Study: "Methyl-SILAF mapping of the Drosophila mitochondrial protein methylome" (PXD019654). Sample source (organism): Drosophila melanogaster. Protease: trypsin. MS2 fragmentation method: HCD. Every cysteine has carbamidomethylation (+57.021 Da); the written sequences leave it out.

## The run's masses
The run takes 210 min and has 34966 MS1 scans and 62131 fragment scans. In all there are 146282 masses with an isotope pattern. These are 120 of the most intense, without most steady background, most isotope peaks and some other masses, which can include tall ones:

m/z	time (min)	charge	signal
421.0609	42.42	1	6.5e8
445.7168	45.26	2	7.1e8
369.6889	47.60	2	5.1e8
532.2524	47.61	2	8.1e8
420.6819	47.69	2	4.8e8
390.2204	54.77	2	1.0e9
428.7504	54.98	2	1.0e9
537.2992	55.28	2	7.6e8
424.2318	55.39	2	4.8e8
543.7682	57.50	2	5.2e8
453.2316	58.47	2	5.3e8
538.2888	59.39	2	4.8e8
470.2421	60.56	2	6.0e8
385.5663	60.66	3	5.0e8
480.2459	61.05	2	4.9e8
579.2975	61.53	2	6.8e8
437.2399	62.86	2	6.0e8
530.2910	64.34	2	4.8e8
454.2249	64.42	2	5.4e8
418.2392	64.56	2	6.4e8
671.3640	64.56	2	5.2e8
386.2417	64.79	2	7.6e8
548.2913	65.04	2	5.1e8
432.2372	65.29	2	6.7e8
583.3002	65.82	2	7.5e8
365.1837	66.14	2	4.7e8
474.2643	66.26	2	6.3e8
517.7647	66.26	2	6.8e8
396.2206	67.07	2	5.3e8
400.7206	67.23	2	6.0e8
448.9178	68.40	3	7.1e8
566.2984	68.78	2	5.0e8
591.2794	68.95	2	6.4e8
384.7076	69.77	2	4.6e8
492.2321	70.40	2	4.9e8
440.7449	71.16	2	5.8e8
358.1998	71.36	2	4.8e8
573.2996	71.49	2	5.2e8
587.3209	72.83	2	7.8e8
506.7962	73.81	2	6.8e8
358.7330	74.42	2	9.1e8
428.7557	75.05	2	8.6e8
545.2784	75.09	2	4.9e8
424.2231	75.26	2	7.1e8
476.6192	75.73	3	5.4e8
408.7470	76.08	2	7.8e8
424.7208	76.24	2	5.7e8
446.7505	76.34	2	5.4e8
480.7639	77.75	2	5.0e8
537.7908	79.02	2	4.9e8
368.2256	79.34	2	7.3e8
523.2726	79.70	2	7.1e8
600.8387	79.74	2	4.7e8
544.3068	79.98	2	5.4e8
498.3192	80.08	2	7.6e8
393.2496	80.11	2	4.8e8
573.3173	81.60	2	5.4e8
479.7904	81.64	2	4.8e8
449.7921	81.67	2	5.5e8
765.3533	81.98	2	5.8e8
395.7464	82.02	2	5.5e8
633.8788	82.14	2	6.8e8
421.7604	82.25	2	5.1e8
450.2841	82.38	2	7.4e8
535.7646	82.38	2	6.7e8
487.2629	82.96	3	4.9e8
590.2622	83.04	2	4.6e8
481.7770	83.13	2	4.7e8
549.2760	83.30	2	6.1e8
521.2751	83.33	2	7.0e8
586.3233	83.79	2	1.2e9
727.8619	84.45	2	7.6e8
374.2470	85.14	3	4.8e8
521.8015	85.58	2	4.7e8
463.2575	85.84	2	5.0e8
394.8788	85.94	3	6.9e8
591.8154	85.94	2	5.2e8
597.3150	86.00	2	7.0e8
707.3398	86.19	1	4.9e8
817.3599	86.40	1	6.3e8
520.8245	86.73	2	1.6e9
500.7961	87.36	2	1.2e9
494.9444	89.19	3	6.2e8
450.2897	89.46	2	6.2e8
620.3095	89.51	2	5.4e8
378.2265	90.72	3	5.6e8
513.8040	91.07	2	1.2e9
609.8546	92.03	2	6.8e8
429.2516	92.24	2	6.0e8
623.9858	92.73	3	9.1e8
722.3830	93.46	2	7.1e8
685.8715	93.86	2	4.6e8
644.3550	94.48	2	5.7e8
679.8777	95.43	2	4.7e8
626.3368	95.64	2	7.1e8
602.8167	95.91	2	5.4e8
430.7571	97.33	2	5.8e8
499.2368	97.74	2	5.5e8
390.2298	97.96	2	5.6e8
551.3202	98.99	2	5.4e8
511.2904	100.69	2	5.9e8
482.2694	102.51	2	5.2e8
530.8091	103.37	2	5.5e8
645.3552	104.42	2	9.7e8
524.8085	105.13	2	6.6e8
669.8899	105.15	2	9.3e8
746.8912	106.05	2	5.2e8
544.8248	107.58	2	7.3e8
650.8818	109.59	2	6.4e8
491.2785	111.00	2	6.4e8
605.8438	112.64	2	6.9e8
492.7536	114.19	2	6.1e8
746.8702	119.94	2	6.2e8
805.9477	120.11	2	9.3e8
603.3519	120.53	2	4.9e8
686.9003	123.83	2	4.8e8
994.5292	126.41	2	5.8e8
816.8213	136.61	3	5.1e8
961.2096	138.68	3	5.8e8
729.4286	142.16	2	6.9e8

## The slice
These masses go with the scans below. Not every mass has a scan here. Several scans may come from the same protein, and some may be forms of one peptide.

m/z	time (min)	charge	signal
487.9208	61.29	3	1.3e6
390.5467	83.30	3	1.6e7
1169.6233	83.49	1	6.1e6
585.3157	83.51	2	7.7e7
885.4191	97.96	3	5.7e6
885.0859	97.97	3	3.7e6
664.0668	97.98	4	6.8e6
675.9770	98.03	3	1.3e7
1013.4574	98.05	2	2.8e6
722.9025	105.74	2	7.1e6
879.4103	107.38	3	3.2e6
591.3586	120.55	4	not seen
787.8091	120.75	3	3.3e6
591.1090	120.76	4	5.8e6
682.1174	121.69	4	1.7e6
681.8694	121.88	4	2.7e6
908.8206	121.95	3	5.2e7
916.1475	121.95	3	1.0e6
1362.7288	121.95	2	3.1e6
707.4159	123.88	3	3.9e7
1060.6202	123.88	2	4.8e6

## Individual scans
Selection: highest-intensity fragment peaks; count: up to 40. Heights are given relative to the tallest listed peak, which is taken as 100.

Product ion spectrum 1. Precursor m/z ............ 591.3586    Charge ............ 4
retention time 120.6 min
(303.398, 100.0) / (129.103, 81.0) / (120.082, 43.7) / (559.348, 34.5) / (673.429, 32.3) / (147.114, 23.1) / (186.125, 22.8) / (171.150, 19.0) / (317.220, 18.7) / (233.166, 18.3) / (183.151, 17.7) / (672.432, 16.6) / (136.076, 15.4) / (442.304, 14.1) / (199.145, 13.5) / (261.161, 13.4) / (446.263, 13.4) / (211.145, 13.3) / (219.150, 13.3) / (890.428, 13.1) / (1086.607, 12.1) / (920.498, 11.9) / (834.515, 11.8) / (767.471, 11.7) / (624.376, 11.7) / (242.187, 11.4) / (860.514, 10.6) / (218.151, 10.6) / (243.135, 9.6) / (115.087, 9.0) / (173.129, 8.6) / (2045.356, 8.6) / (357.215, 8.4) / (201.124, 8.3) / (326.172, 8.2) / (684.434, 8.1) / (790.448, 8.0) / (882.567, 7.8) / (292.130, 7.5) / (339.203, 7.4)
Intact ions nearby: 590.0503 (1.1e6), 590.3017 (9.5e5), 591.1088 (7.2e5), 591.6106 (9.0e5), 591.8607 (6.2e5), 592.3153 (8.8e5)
Interpreted peaks:
| m/z | ion |
|---|---|
| 129.103 | y1-H2O |
| 147.114 | y1 |
| 201.124 | y2-NH3 |
| 218.151 | y2 |
| 242.187 | b2 |
| 317.220 | y3 |
| 326.172 | int PLD |
| 442.304 | b4 |
| 446.263 | y4 |
| 559.348 | y5 |
| 624.376 | int PLDIGK |
| 672.432 | y6 |
| 673.429 | y6 iso1 |
| 767.471 | b7 |
| 860.514 | y8 |
| 1086.607 | y10 |
Likeliest peptide: IKTVPLDIGKPIPESTLLEVAK via the M+1 peak
Posterior probability: 0.99
Source protein: Succinate--CoA ligase [GDP-forming] subunit beta, mitochondrial (ScsbetaG, Q9V470)

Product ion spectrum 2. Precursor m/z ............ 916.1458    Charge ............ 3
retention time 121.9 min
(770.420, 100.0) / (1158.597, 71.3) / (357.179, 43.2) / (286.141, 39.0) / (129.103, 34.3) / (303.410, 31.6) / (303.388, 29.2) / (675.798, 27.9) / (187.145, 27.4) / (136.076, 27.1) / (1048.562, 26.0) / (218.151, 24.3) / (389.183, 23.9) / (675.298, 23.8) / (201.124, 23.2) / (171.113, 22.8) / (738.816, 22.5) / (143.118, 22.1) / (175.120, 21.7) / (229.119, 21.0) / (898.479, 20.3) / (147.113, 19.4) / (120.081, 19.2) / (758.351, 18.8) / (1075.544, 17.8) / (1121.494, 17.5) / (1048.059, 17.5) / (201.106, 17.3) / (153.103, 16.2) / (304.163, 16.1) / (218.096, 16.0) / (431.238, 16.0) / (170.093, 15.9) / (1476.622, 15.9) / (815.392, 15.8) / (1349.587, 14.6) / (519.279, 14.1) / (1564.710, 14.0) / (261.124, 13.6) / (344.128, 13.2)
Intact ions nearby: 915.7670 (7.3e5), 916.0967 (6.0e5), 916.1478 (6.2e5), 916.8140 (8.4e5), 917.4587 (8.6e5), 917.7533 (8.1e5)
Interpreted peaks:
| m/z | ion |
|---|---|
| 129.103 | y1-H2O |
| 143.118 | a2 |
| 147.113 | y1 |
| 153.103 | b2-H2O |
| 171.113 | b2 |
| 201.124 | y2-NH3 |
| 218.151 | y2 |
| 286.141 | b3 |
| 357.179 | b4 |
| 519.279 | y5 |
| 1075.544 | b10 |
Likeliest peptide: AVDAVQIEINPLAETDKGEVISVDAK plus a sodium ion in place of a proton (+21.982 Da), site not determined
Posterior probability: 0.40
Source protein: Succinate--CoA ligase [GDP-forming] subunit beta, mitochondrial (ScsbetaG, Q9V470), if the peptide is right

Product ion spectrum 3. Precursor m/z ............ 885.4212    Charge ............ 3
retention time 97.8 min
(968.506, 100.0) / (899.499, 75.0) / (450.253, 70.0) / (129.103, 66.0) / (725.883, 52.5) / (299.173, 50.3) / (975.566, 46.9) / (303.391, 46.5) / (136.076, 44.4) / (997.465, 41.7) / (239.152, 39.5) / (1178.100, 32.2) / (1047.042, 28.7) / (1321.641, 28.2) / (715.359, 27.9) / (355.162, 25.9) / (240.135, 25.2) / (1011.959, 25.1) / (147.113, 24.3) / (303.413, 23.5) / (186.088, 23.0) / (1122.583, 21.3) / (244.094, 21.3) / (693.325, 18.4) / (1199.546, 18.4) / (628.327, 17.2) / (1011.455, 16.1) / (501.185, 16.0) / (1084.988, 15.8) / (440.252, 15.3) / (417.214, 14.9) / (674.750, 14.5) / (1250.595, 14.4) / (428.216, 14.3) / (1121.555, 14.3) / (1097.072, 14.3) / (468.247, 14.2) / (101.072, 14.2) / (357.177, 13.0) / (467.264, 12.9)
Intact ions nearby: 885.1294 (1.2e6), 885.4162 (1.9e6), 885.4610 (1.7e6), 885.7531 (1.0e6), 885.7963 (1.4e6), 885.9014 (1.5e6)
Interpreted peaks:
| m/z | ion |
|---|---|
| 101.072 | a1 |
| 129.103 | y1-H2O |
| 147.113 | y1 |
| 239.152 | b2-H2O |
| 240.135 | b2-NH3 |
| 355.162 | b3-NH3 |
| 450.253 | y8(2+) |
| 467.264 | b4-H2O |
| 468.247 | b4-NH3 |
| 628.327 | y6-H2O |
| 899.499 | y8 |
| 1011.455 | y18(2+) |
| 1011.959 | y18(2+) iso1 |
| 1084.988 | y19(2+) |
Likeliest peptide: QKDIFSMDVTEEESDPREVEAAK via the M+1 peak
Posterior probability: 0.60
Source protein: Succinate--CoA ligase [GDP-forming] subunit beta, mitochondrial (ScsbetaG, Q9V470), if the peptide is right

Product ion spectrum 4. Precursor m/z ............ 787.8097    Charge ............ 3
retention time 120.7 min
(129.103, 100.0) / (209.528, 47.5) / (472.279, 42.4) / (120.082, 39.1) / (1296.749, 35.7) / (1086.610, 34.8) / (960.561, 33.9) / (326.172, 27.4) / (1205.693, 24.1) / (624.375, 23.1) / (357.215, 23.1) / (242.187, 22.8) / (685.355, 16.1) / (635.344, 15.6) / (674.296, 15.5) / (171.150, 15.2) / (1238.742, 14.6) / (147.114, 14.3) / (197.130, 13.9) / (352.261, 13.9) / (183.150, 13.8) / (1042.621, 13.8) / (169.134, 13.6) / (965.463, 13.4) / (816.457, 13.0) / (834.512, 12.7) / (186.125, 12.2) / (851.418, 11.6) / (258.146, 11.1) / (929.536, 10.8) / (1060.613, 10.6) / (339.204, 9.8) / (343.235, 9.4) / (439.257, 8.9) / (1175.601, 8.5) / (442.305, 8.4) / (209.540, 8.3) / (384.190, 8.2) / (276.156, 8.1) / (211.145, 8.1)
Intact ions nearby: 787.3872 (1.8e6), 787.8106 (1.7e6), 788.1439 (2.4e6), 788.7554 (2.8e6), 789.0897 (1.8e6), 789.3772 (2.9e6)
Interpreted peaks:
| m/z | ion |
|---|---|
| 129.103 | y1-H2O |
| 147.114 | y1 |
| 242.187 | b2 |
| 326.172 | int PLD |
| 343.235 | b3 |
| 439.257 | int PLDI |
| 442.305 | b4 |
| 624.375 | int PLDIGK |
| 960.561 | y18(2+) |
| 1060.613 | y20(2+) |
| 1086.610 | y10 |
| 1296.749 | y12 |
Likeliest peptide: IKTVPLDIGKPIPESTLLEVAK
Posterior probability: 0.90
Source protein: Succinate--CoA ligase [GDP-forming] subunit beta, mitochondrial (ScsbetaG, Q9V470)

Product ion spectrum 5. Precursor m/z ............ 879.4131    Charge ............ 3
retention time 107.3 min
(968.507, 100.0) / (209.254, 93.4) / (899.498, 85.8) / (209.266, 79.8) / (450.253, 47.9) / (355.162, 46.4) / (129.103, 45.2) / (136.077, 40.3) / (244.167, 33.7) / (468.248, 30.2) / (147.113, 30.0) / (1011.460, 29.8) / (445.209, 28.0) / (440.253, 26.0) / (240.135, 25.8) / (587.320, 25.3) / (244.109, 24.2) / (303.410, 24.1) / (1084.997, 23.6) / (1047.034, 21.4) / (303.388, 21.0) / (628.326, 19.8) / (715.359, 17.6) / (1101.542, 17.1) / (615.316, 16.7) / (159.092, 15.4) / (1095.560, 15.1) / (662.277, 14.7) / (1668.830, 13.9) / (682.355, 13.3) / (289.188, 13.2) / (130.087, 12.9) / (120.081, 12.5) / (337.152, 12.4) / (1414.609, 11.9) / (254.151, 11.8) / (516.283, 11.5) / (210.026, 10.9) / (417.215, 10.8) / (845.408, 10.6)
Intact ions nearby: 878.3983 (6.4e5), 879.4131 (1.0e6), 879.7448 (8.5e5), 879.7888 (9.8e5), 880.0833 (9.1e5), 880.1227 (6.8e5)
Interpreted peaks:
| m/z | ion |
|---|---|
| 120.081 | immonium F |
| 129.103 | y1-H2O |
| 130.087 | y1-NH3 |
| 147.113 | y1 |
| 240.135 | b2 |
| 289.188 | y3 |
| 337.152 | b3-H2O |
| 355.162 | b3 |
| 440.253 | a4 |
| 450.253 | y8(2+) |
| 468.248 | b4 |
| 587.320 | a5 |
| 615.316 | b5 |
| 682.355 | int PREVEA |
| 899.498 | y8 |
| 1011.460 | y18(2+) |
| 1084.997 | y19(2+) |
Likeliest peptide: [Gln->pyro-Glu]-QKDIFSMDVTEEESDPREVEAAK
Posterior probability: 0.90
Source protein: Succinate--CoA ligase [GDP-forming] subunit beta, mitochondrial (ScsbetaG, Q9V470)

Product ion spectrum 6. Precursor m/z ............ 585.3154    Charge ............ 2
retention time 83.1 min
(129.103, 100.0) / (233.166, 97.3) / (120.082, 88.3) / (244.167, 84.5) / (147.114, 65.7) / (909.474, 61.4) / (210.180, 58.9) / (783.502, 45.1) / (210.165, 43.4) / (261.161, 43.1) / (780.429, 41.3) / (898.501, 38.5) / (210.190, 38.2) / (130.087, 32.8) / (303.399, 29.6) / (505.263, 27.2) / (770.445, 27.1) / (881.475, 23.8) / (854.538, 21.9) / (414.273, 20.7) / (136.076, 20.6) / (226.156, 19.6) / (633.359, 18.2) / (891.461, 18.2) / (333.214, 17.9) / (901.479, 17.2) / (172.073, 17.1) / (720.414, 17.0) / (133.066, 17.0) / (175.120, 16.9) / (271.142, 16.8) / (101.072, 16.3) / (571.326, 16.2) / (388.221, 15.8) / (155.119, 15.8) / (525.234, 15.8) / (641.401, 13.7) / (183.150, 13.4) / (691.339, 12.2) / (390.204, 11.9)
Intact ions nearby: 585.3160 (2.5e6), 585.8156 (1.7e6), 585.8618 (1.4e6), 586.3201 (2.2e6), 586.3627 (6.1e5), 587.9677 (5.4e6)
Interpreted peaks:
| m/z | ion |
|---|---|
| 120.082 | immonium F |
| 129.103 | y1-H2O |
| 130.087 | y1-NH3 |
| 147.114 | y1 |
| 233.166 | a2 |
| 261.161 | b2 |
| 333.214 | y3 |
| 390.204 | b3 |
| 505.263 | y5 |
| 633.359 | y6 |
| 780.429 | y7 |
| 891.461 | y8-H2O |
| 909.474 | y8 |
Likeliest peptide: FLEFKGDSVK
Posterior probability: 0.99
Source protein: Succinate--CoA ligase [GDP-forming] subunit beta, mitochondrial (ScsbetaG, Q9V470)

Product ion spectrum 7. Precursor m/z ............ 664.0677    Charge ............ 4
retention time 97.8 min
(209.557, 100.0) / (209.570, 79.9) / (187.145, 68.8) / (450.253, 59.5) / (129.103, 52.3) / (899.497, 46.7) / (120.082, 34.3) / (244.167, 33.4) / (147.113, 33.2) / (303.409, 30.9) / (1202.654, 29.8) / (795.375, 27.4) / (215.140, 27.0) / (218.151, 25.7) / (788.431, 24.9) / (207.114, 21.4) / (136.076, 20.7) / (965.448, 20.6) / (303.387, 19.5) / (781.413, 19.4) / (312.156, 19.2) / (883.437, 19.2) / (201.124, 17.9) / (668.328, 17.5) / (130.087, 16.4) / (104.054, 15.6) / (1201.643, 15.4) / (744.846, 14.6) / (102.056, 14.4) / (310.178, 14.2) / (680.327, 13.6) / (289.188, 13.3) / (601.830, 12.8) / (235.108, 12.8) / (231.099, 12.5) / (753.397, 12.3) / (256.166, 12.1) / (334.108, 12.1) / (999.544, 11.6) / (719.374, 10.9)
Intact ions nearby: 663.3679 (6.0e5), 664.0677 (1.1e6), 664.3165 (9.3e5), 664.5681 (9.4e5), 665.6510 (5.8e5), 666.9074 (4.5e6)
Relative to scan 5, the neutral mass is about 17.02 Da heavier. Recurring here: scan 5's y1, y3, y8 and y8(2+).
Interpreted peaks:
| m/z | ion |
|---|---|
| 102.056 | immonium E |
| 104.054 | immonium M |
| 120.082 | immonium F |
| 129.103 | y1-H2O |
| 130.087 | y1-NH3 |
| 147.113 | y1 |
| 201.124 | y2-NH3 |
| 218.151 | y2 |
| 289.188 | y3 |
| 334.108 | int SMD |
| 450.253 | y8(2+) |
| 680.327 | y12(2+) |
| 719.374 | b6 |
| 744.846 | y13(2+) |
| 795.375 | y14(2+) |
| 899.497 | y8 |
| 965.448 | b8 |
Likeliest peptide: QKDIFSMDVTEEESDPREVEAAK
Posterior probability: 0.90
Source protein: Succinate--CoA ligase [GDP-forming] subunit beta, mitochondrial (ScsbetaG, Q9V470)

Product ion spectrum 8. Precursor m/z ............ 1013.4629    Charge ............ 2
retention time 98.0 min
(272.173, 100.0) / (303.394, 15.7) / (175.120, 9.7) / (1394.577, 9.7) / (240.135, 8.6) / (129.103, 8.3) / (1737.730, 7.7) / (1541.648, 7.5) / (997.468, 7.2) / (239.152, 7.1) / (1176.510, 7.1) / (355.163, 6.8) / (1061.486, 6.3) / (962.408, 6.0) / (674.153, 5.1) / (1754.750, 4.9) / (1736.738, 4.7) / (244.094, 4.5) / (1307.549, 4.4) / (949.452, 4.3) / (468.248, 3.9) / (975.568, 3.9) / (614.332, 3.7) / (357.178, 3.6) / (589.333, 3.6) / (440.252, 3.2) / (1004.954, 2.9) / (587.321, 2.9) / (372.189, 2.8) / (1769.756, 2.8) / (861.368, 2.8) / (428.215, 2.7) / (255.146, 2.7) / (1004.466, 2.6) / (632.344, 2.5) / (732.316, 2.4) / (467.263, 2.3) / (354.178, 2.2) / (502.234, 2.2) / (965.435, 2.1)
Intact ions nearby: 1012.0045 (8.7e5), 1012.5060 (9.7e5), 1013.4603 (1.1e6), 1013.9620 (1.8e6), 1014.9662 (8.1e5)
Interpreted peaks:
| m/z | ion |
|---|---|
| 175.120 | y1 |
| 239.152 | b2-H2O |
| 240.135 | b2-NH3 |
| 255.146 | y2-NH3 |
| 272.173 | y2 |
| 354.178 | b3-H2O |
| 355.163 | b3-NH3 |
| 372.189 | b3 |
| 467.263 | b4-H2O |
| 468.248 | b4-NH3 |
| 614.332 | b5-H2O |
| 632.344 | b5 |
| 732.316 | y6 |
| 861.368 | y7 |
| 962.408 | y8 |
| 965.435 | b8 |
| 1004.466 | precursor-H2O(2+) |
| 1004.954 | precursor-NH3(2+) |
| 1061.486 | y9 |
| 1176.510 | y10 |
| 1307.549 | y11 |
| 1394.577 | y12 |
| 1541.648 | y13 |
| 1736.738 | b15-H2O |
| 1737.730 | b15-NH3 |
| 1754.750 | b15 |
| 1769.756 | y15 |
Likeliest peptide: QKDIFSMDVTEEESDPR
Posterior probability: 0.99
Source protein: Succinate--CoA ligase [GDP-forming] subunit beta, mitochondrial (ScsbetaG, Q9V470)

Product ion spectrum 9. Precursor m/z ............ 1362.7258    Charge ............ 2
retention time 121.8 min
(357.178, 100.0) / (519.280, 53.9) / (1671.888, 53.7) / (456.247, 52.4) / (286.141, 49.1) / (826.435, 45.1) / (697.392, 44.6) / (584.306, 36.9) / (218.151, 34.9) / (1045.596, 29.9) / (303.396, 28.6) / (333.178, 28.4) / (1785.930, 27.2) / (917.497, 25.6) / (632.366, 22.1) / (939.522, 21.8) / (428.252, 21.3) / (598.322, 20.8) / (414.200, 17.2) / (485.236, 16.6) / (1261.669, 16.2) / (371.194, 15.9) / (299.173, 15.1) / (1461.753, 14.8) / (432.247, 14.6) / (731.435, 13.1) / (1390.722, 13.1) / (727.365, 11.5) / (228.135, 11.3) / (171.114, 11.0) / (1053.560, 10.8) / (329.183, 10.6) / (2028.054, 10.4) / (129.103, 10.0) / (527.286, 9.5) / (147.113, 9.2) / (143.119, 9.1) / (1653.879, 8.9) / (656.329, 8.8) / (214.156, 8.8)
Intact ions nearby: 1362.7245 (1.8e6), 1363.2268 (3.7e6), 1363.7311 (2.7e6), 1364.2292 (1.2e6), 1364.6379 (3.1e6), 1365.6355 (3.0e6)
Interpreted peaks:
| m/z | ion |
|---|---|
| 129.103 | y1-H2O |
| 143.119 | a2 |
| 147.113 | y1 |
| 171.114 | b2 |
| 218.151 | y2 |
| 228.135 | int VQ |
| 286.141 | b3 |
| 299.173 | int AVQ |
| 329.183 | a4 |
| 333.178 | y3 |
| 357.178 | b4 |
| 371.194 | int QIE |
| 414.200 | int DAVQ |
| 428.252 | a5 |
| 432.247 | y4 |
| 456.247 | b5 |
| 519.280 | y5 |
| 584.306 | b6 |
| 632.366 | y6 |
| 697.392 | b7 |
| 731.435 | y7 |
| 826.435 | b8 |
| 917.497 | y9 |
| 939.522 | b9 |
| 1045.596 | y10 |
| 1053.560 | b10 |
| 1261.669 | y12 |
| 1390.722 | y13 |
| 1461.753 | y14 |
| 1653.879 | y16-H2O |
| 1671.888 | y16 |
| 1785.930 | y17 |
| 2028.054 | y19 |
Likeliest peptide: AVDAVQIEINPLAETDKGEVISVDAK
Posterior probability: 0.99
Source protein: Succinate--CoA ligase [GDP-forming] subunit beta, mitochondrial (ScsbetaG, Q9V470)

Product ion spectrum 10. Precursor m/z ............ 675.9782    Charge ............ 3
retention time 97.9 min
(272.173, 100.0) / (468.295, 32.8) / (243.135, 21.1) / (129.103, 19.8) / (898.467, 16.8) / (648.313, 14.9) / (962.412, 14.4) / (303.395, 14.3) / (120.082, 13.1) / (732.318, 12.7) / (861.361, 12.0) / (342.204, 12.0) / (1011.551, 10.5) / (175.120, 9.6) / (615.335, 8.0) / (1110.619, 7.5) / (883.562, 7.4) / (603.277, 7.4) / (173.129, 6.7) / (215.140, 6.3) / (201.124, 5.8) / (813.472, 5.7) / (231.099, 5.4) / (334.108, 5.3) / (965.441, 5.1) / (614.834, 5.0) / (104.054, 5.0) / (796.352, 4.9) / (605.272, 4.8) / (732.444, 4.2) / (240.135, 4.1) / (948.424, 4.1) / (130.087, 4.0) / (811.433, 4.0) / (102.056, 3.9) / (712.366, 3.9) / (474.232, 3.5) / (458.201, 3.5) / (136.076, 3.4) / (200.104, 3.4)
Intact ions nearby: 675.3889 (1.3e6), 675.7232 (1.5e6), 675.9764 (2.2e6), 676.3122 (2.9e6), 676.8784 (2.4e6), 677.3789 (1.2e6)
Same neutral mass as scan 8, in a different charge state and at about the same time. Recurring here: scan 8's b8, y1, y2, y6, y7 and y8.
Interpreted peaks:
| m/z | ion |
|---|---|
| 102.056 | immonium E |
| 104.054 | immonium M |
| 120.082 | immonium F |
| 173.129 | int VT-CO |
| 175.120 | y1 |
| 201.124 | int VT |
| 231.099 | int TE |
| 240.135 | b2-NH3 |
| 272.173 | y2 |
| 334.108 | int SMD |
| 474.232 | y4 |
| 603.277 | y5 |
| 732.318 | y6 |
| 861.361 | y7 |
| 948.424 | b8-NH3 |
| 962.412 | y8 |
| 965.441 | b8 |
Likeliest peptide: QKDIFSMDVTEEESDPR
Posterior probability: 0.99
Source protein: Succinate--CoA ligase [GDP-forming] subunit beta, mitochondrial (ScsbetaG, Q9V470)
Probable second peptide in the scan: IEVISVEDPPVR (2+, m/z 676.88): b2 243.135, b3 342.204, y4 468.295, y6 712.366, y7 811.433, y8 898.467, y9 1011.551, y10 1110.619

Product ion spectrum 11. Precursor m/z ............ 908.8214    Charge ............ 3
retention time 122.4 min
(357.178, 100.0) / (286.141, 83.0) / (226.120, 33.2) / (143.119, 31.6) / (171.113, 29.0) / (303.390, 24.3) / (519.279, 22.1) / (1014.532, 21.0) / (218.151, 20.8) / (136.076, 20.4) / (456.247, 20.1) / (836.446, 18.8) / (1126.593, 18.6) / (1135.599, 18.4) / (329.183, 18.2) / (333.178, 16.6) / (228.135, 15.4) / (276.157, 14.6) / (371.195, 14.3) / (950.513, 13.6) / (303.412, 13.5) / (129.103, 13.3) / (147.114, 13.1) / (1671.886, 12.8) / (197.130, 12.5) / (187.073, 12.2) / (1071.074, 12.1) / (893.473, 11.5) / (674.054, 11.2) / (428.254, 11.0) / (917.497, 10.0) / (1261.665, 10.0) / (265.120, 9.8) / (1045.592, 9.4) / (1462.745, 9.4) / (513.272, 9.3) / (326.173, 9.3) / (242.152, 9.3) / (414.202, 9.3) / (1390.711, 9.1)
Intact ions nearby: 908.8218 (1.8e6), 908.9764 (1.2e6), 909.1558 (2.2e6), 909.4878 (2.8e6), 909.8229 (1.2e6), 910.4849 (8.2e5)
Same neutral mass as scan 9, in a different charge state. Recurring here: that scan's y2, y3, y5, y9, y10, y12, y13 and y16.
Interpreted peaks:
| m/z | ion |
|---|---|
| 129.103 | y1-H2O |
| 143.119 | a2 |
| 147.114 | y1 |
| 171.113 | b2 |
| 187.073 | int DA |
| 218.151 | y2 |
| 228.135 | int VQ |
| 242.152 | int QI |
| 286.141 | b3 |
| 329.183 | a4 |
| 333.178 | y3 |
| 357.178 | b4 |
| 371.195 | int QIE |
| 414.202 | int DAVQ |
| 428.254 | a5 |
| 456.247 | b5 |
| 519.279 | y5 |
| 836.446 | y16(2+) |
| 893.473 | y17(2+) |
| 917.497 | y9 |
| 1014.532 | y19(2+) |
| 1045.592 | y10 |
| 1071.074 | y20(2+) |
| 1126.593 | y21-NH3(2+) |
| 1261.665 | y12 |
| 1390.711 | y13 |
| 1671.886 | y16 |
Likeliest peptide: AVDAVQIEINPLAETDKGEVISVDAK
Posterior probability: 0.99
Source protein: Succinate--CoA ligase [GDP-forming] subunit beta, mitochondrial (ScsbetaG, Q9V470)

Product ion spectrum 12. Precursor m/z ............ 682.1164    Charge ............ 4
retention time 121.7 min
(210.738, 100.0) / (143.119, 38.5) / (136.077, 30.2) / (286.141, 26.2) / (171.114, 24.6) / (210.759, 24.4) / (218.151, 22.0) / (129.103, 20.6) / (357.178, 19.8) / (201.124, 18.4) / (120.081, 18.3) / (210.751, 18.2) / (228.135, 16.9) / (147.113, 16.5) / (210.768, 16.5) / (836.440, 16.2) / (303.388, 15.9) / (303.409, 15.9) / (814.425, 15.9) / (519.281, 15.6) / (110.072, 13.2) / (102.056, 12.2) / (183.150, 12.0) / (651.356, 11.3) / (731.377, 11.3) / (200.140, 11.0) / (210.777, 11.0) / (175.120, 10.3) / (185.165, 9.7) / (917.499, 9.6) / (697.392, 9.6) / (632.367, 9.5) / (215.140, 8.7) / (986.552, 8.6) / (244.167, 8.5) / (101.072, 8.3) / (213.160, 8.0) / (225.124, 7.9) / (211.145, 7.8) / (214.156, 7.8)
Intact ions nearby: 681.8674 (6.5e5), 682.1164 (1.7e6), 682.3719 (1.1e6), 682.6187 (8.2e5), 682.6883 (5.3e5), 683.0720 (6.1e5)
Interpreted peaks:
| m/z | ion |
|---|---|
| 101.072 | immonium Q |
| 102.056 | immonium E |
| 129.103 | y1-H2O |
| 143.119 | a2 |
| 147.113 | y1 |
| 171.114 | b2 |
| 200.140 | y2-H2O |
| 201.124 | y2-NH3 |
| 218.151 | y2 |
| 286.141 | b3 |
| 357.178 | b4 |
| 519.281 | y5 |
| 632.367 | y6 |
| 697.392 | b7 |
| 731.377 | y14(2+) |
| 836.440 | y16(2+) |
| 917.499 | y9 |
Likeliest peptide: AVDAVQIEINPLAETDKGEVISVDAK via the M+1 peak
Posterior probability: 0.85
Source protein: Succinate--CoA ligase [GDP-forming] subunit beta, mitochondrial (ScsbetaG, Q9V470)

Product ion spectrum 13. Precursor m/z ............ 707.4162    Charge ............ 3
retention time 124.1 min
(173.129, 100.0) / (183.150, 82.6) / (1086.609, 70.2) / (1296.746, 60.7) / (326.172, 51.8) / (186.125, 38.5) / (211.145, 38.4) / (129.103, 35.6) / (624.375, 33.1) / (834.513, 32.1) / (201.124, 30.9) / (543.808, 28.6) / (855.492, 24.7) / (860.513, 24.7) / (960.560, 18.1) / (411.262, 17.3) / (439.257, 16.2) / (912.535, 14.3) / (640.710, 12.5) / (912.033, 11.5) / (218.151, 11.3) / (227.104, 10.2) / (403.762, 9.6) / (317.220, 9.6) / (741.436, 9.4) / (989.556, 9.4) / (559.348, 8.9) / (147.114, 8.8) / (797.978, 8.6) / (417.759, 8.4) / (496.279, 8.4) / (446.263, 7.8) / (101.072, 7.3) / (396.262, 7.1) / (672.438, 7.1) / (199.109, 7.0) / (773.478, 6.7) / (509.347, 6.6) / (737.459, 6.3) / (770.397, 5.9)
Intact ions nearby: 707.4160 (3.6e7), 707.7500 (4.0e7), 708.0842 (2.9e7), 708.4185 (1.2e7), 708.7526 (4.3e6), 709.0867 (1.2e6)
Compared with scan 4, this peptide measures about 241.18 Da lighter. Recurring here: that scan's y1, y10, y12 and y18(2+). Shifted by that mass: that scan's b4 to 201.124 (b2 here).
Interpreted peaks:
| m/z | ion |
|---|---|
| 129.103 | y1-H2O |
| 147.114 | y1 |
| 173.129 | a2 |
| 183.150 | int PL-CO |
| 186.125 | int GK |
| 199.109 | int PE-CO |
| 201.124 | b2 |
| 211.145 | int PL |
| 218.151 | y2 |
| 227.104 | int PE |
| 317.220 | y3 |
| 326.172 | int PLD |
| 396.262 | int IGKP |
| 411.262 | b4 |
| 439.257 | int PLDI |
| 446.263 | y4 |
| 496.279 | int PLDIG |
| 543.808 | y10(2+) |
| 559.348 | y5 |
| 624.375 | int PLDIGK |
| 640.710 | y18(3+) |
| 672.438 | y6 |
| 741.436 | y14(2+) |
| 773.478 | y7 |
| 797.978 | y15(2+) |
| 855.492 | y16(2+) |
| 860.513 | y8 |
| 912.033 | y17(2+) |
| 912.535 | y17(2+) iso1 |
| 960.560 | y18(2+) |
| 989.556 | y9 |
| 1086.609 | y10 |
| 1296.746 | y12 |
Likeliest peptide: TVPLDIGKPIPESTLLEVAK
Posterior probability: 0.99
Source protein: Succinate--CoA ligase [GDP-forming] subunit beta, mitochondrial (ScsbetaG, Q9V470)

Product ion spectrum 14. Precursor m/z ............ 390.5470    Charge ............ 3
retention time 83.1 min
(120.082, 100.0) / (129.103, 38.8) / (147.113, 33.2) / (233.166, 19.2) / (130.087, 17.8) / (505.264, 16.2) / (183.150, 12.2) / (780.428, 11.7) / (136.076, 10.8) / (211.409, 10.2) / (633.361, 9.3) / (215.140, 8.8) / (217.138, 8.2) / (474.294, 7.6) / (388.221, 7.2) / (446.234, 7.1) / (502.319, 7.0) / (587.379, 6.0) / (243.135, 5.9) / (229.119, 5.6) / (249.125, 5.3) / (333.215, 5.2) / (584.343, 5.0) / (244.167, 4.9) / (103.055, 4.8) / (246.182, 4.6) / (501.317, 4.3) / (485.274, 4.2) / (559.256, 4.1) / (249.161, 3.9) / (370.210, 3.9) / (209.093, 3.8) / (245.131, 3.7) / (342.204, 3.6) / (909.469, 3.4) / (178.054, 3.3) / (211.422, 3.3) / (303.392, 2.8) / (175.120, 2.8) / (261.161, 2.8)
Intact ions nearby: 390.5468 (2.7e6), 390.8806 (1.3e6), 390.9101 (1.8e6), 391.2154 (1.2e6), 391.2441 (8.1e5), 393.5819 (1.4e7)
Same neutral mass as scan 6, in a different charge state and at about the same time. Shared peaks include scan 6's b2, y1, y3, y5, y6, y7 and y8.
Interpreted peaks:
| m/z | ion |
|---|---|
| 120.082 | immonium F |
| 129.103 | y1-H2O |
| 130.087 | y1-NH3 |
| 147.113 | y1 |
| 215.140 | int LE-CO |
| 233.166 | a2 |
| 243.135 | int LE |
| 246.182 | y2 |
| 261.161 | b2 |
| 333.215 | y3 |
| 446.234 | y8-H2O(2+) |
| 505.264 | y5 |
| 633.361 | y6 |
| 780.428 | y7 |
| 909.469 | y8 |
Likeliest peptide: FLEFKGDSVK
Posterior probability: 0.99
Source protein: Succinate--CoA ligase [GDP-forming] subunit beta, mitochondrial (ScsbetaG, Q9V470)
Probable second peptide in the scan: STKAPVIDLVK (3+, m/z 390.91): b4 388.221, y4 474.294, b5 485.274, b6 584.343, y5 587.379

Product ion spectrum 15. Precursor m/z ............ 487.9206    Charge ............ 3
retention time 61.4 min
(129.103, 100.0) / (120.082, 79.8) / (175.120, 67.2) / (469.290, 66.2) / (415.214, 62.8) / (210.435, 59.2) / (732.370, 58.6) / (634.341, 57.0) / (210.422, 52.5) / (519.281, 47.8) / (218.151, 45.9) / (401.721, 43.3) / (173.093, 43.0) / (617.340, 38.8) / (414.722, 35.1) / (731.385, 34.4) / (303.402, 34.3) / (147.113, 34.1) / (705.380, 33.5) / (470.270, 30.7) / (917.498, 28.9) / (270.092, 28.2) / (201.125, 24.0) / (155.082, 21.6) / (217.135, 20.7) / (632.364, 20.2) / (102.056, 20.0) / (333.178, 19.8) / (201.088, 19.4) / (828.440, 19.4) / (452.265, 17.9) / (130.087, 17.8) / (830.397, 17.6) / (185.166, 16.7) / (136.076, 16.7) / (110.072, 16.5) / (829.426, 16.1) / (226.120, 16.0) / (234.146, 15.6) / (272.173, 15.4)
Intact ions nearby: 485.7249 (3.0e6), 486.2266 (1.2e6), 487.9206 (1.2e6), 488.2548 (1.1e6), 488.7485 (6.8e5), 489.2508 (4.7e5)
Compared with scan 9, the neutral mass is about 1262.70 Da lighter. Recurring here: that scan's y1, y2, y3, y5, y6 and y9.
Interpreted peaks:
| m/z | ion |
|---|---|
| 102.056 | immonium E |
| 129.103 | y1-H2O |
| 130.087 | y1-NH3 |
| 147.113 | y1 |
| 173.093 | a2 |
| 201.088 | b2 |
| 201.125 | y2-NH3 |
| 218.151 | y2 |
| 333.178 | y3 |
| 519.281 | y5 |
| 632.364 | y6 |
| 830.397 | b8 |
| 917.498 | y9 |
Likeliest peptide: AETDKGEVISVDAK
Posterior probability: 0.99
Source protein: Succinate--CoA ligase [GDP-forming] subunit beta, mitochondrial (ScsbetaG, Q9V470)

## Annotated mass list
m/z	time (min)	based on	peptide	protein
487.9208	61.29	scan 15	AETDKGEVISVDAK	ScsbetaG
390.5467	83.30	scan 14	FLEFKGDSVK	ScsbetaG
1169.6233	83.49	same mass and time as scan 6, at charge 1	FLEFKGDSVK	ScsbetaG
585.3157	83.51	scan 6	FLEFKGDSVK	ScsbetaG
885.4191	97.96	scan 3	QKDIFSMDVTEEESDPREVEAAK via the M+1 peak (uncertain)	ScsbetaG, if the peptide is right
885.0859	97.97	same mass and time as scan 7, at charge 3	QKDIFSMDVTEEESDPREVEAAK	ScsbetaG
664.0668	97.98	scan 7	QKDIFSMDVTEEESDPREVEAAK	ScsbetaG
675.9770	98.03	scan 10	QKDIFSMDVTEEESDPR	ScsbetaG
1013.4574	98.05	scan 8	QKDIFSMDVTEEESDPR	ScsbetaG
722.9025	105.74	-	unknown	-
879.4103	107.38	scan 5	[Gln->pyro-Glu]-QKDIFSMDVTEEESDPREVEAAK	ScsbetaG
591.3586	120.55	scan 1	IKTVPLDIGKPIPESTLLEVAK via the M+1 peak	ScsbetaG
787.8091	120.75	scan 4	IKTVPLDIGKPIPESTLLEVAK	ScsbetaG
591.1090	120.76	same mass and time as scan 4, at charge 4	IKTVPLDIGKPIPESTLLEVAK	ScsbetaG
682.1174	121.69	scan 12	AVDAVQIEINPLAETDKGEVISVDAK via the M+1 peak	ScsbetaG
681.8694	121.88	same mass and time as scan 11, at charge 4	AVDAVQIEINPLAETDKGEVISVDAK	ScsbetaG
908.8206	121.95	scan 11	AVDAVQIEINPLAETDKGEVISVDAK	ScsbetaG
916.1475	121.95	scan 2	AVDAVQIEINPLAETDKGEVISVDAK with a sodium ion in place of a proton (+21.982 Da) (unlocalised) (only a guess)	ScsbetaG, if the peptide is right
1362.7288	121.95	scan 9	AVDAVQIEINPLAETDKGEVISVDAK	ScsbetaG
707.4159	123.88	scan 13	TVPLDIGKPIPESTLLEVAK	ScsbetaG
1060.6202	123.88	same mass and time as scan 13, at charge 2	TVPLDIGKPIPESTLLEVAK	ScsbetaG

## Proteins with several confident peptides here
- Scans 1, 4, 5, 6, 7, 8, 9, 10, 11, 12, 13, 14 and 15: 7 peptides of Succinate--CoA ligase [GDP-forming] subunit beta, mitochondrial (ScsbetaG, Q9V470). These scans cover residues 173-204, 219-244 and 255-277 of its 416 residues. Scans 2 and 3 may belong here too.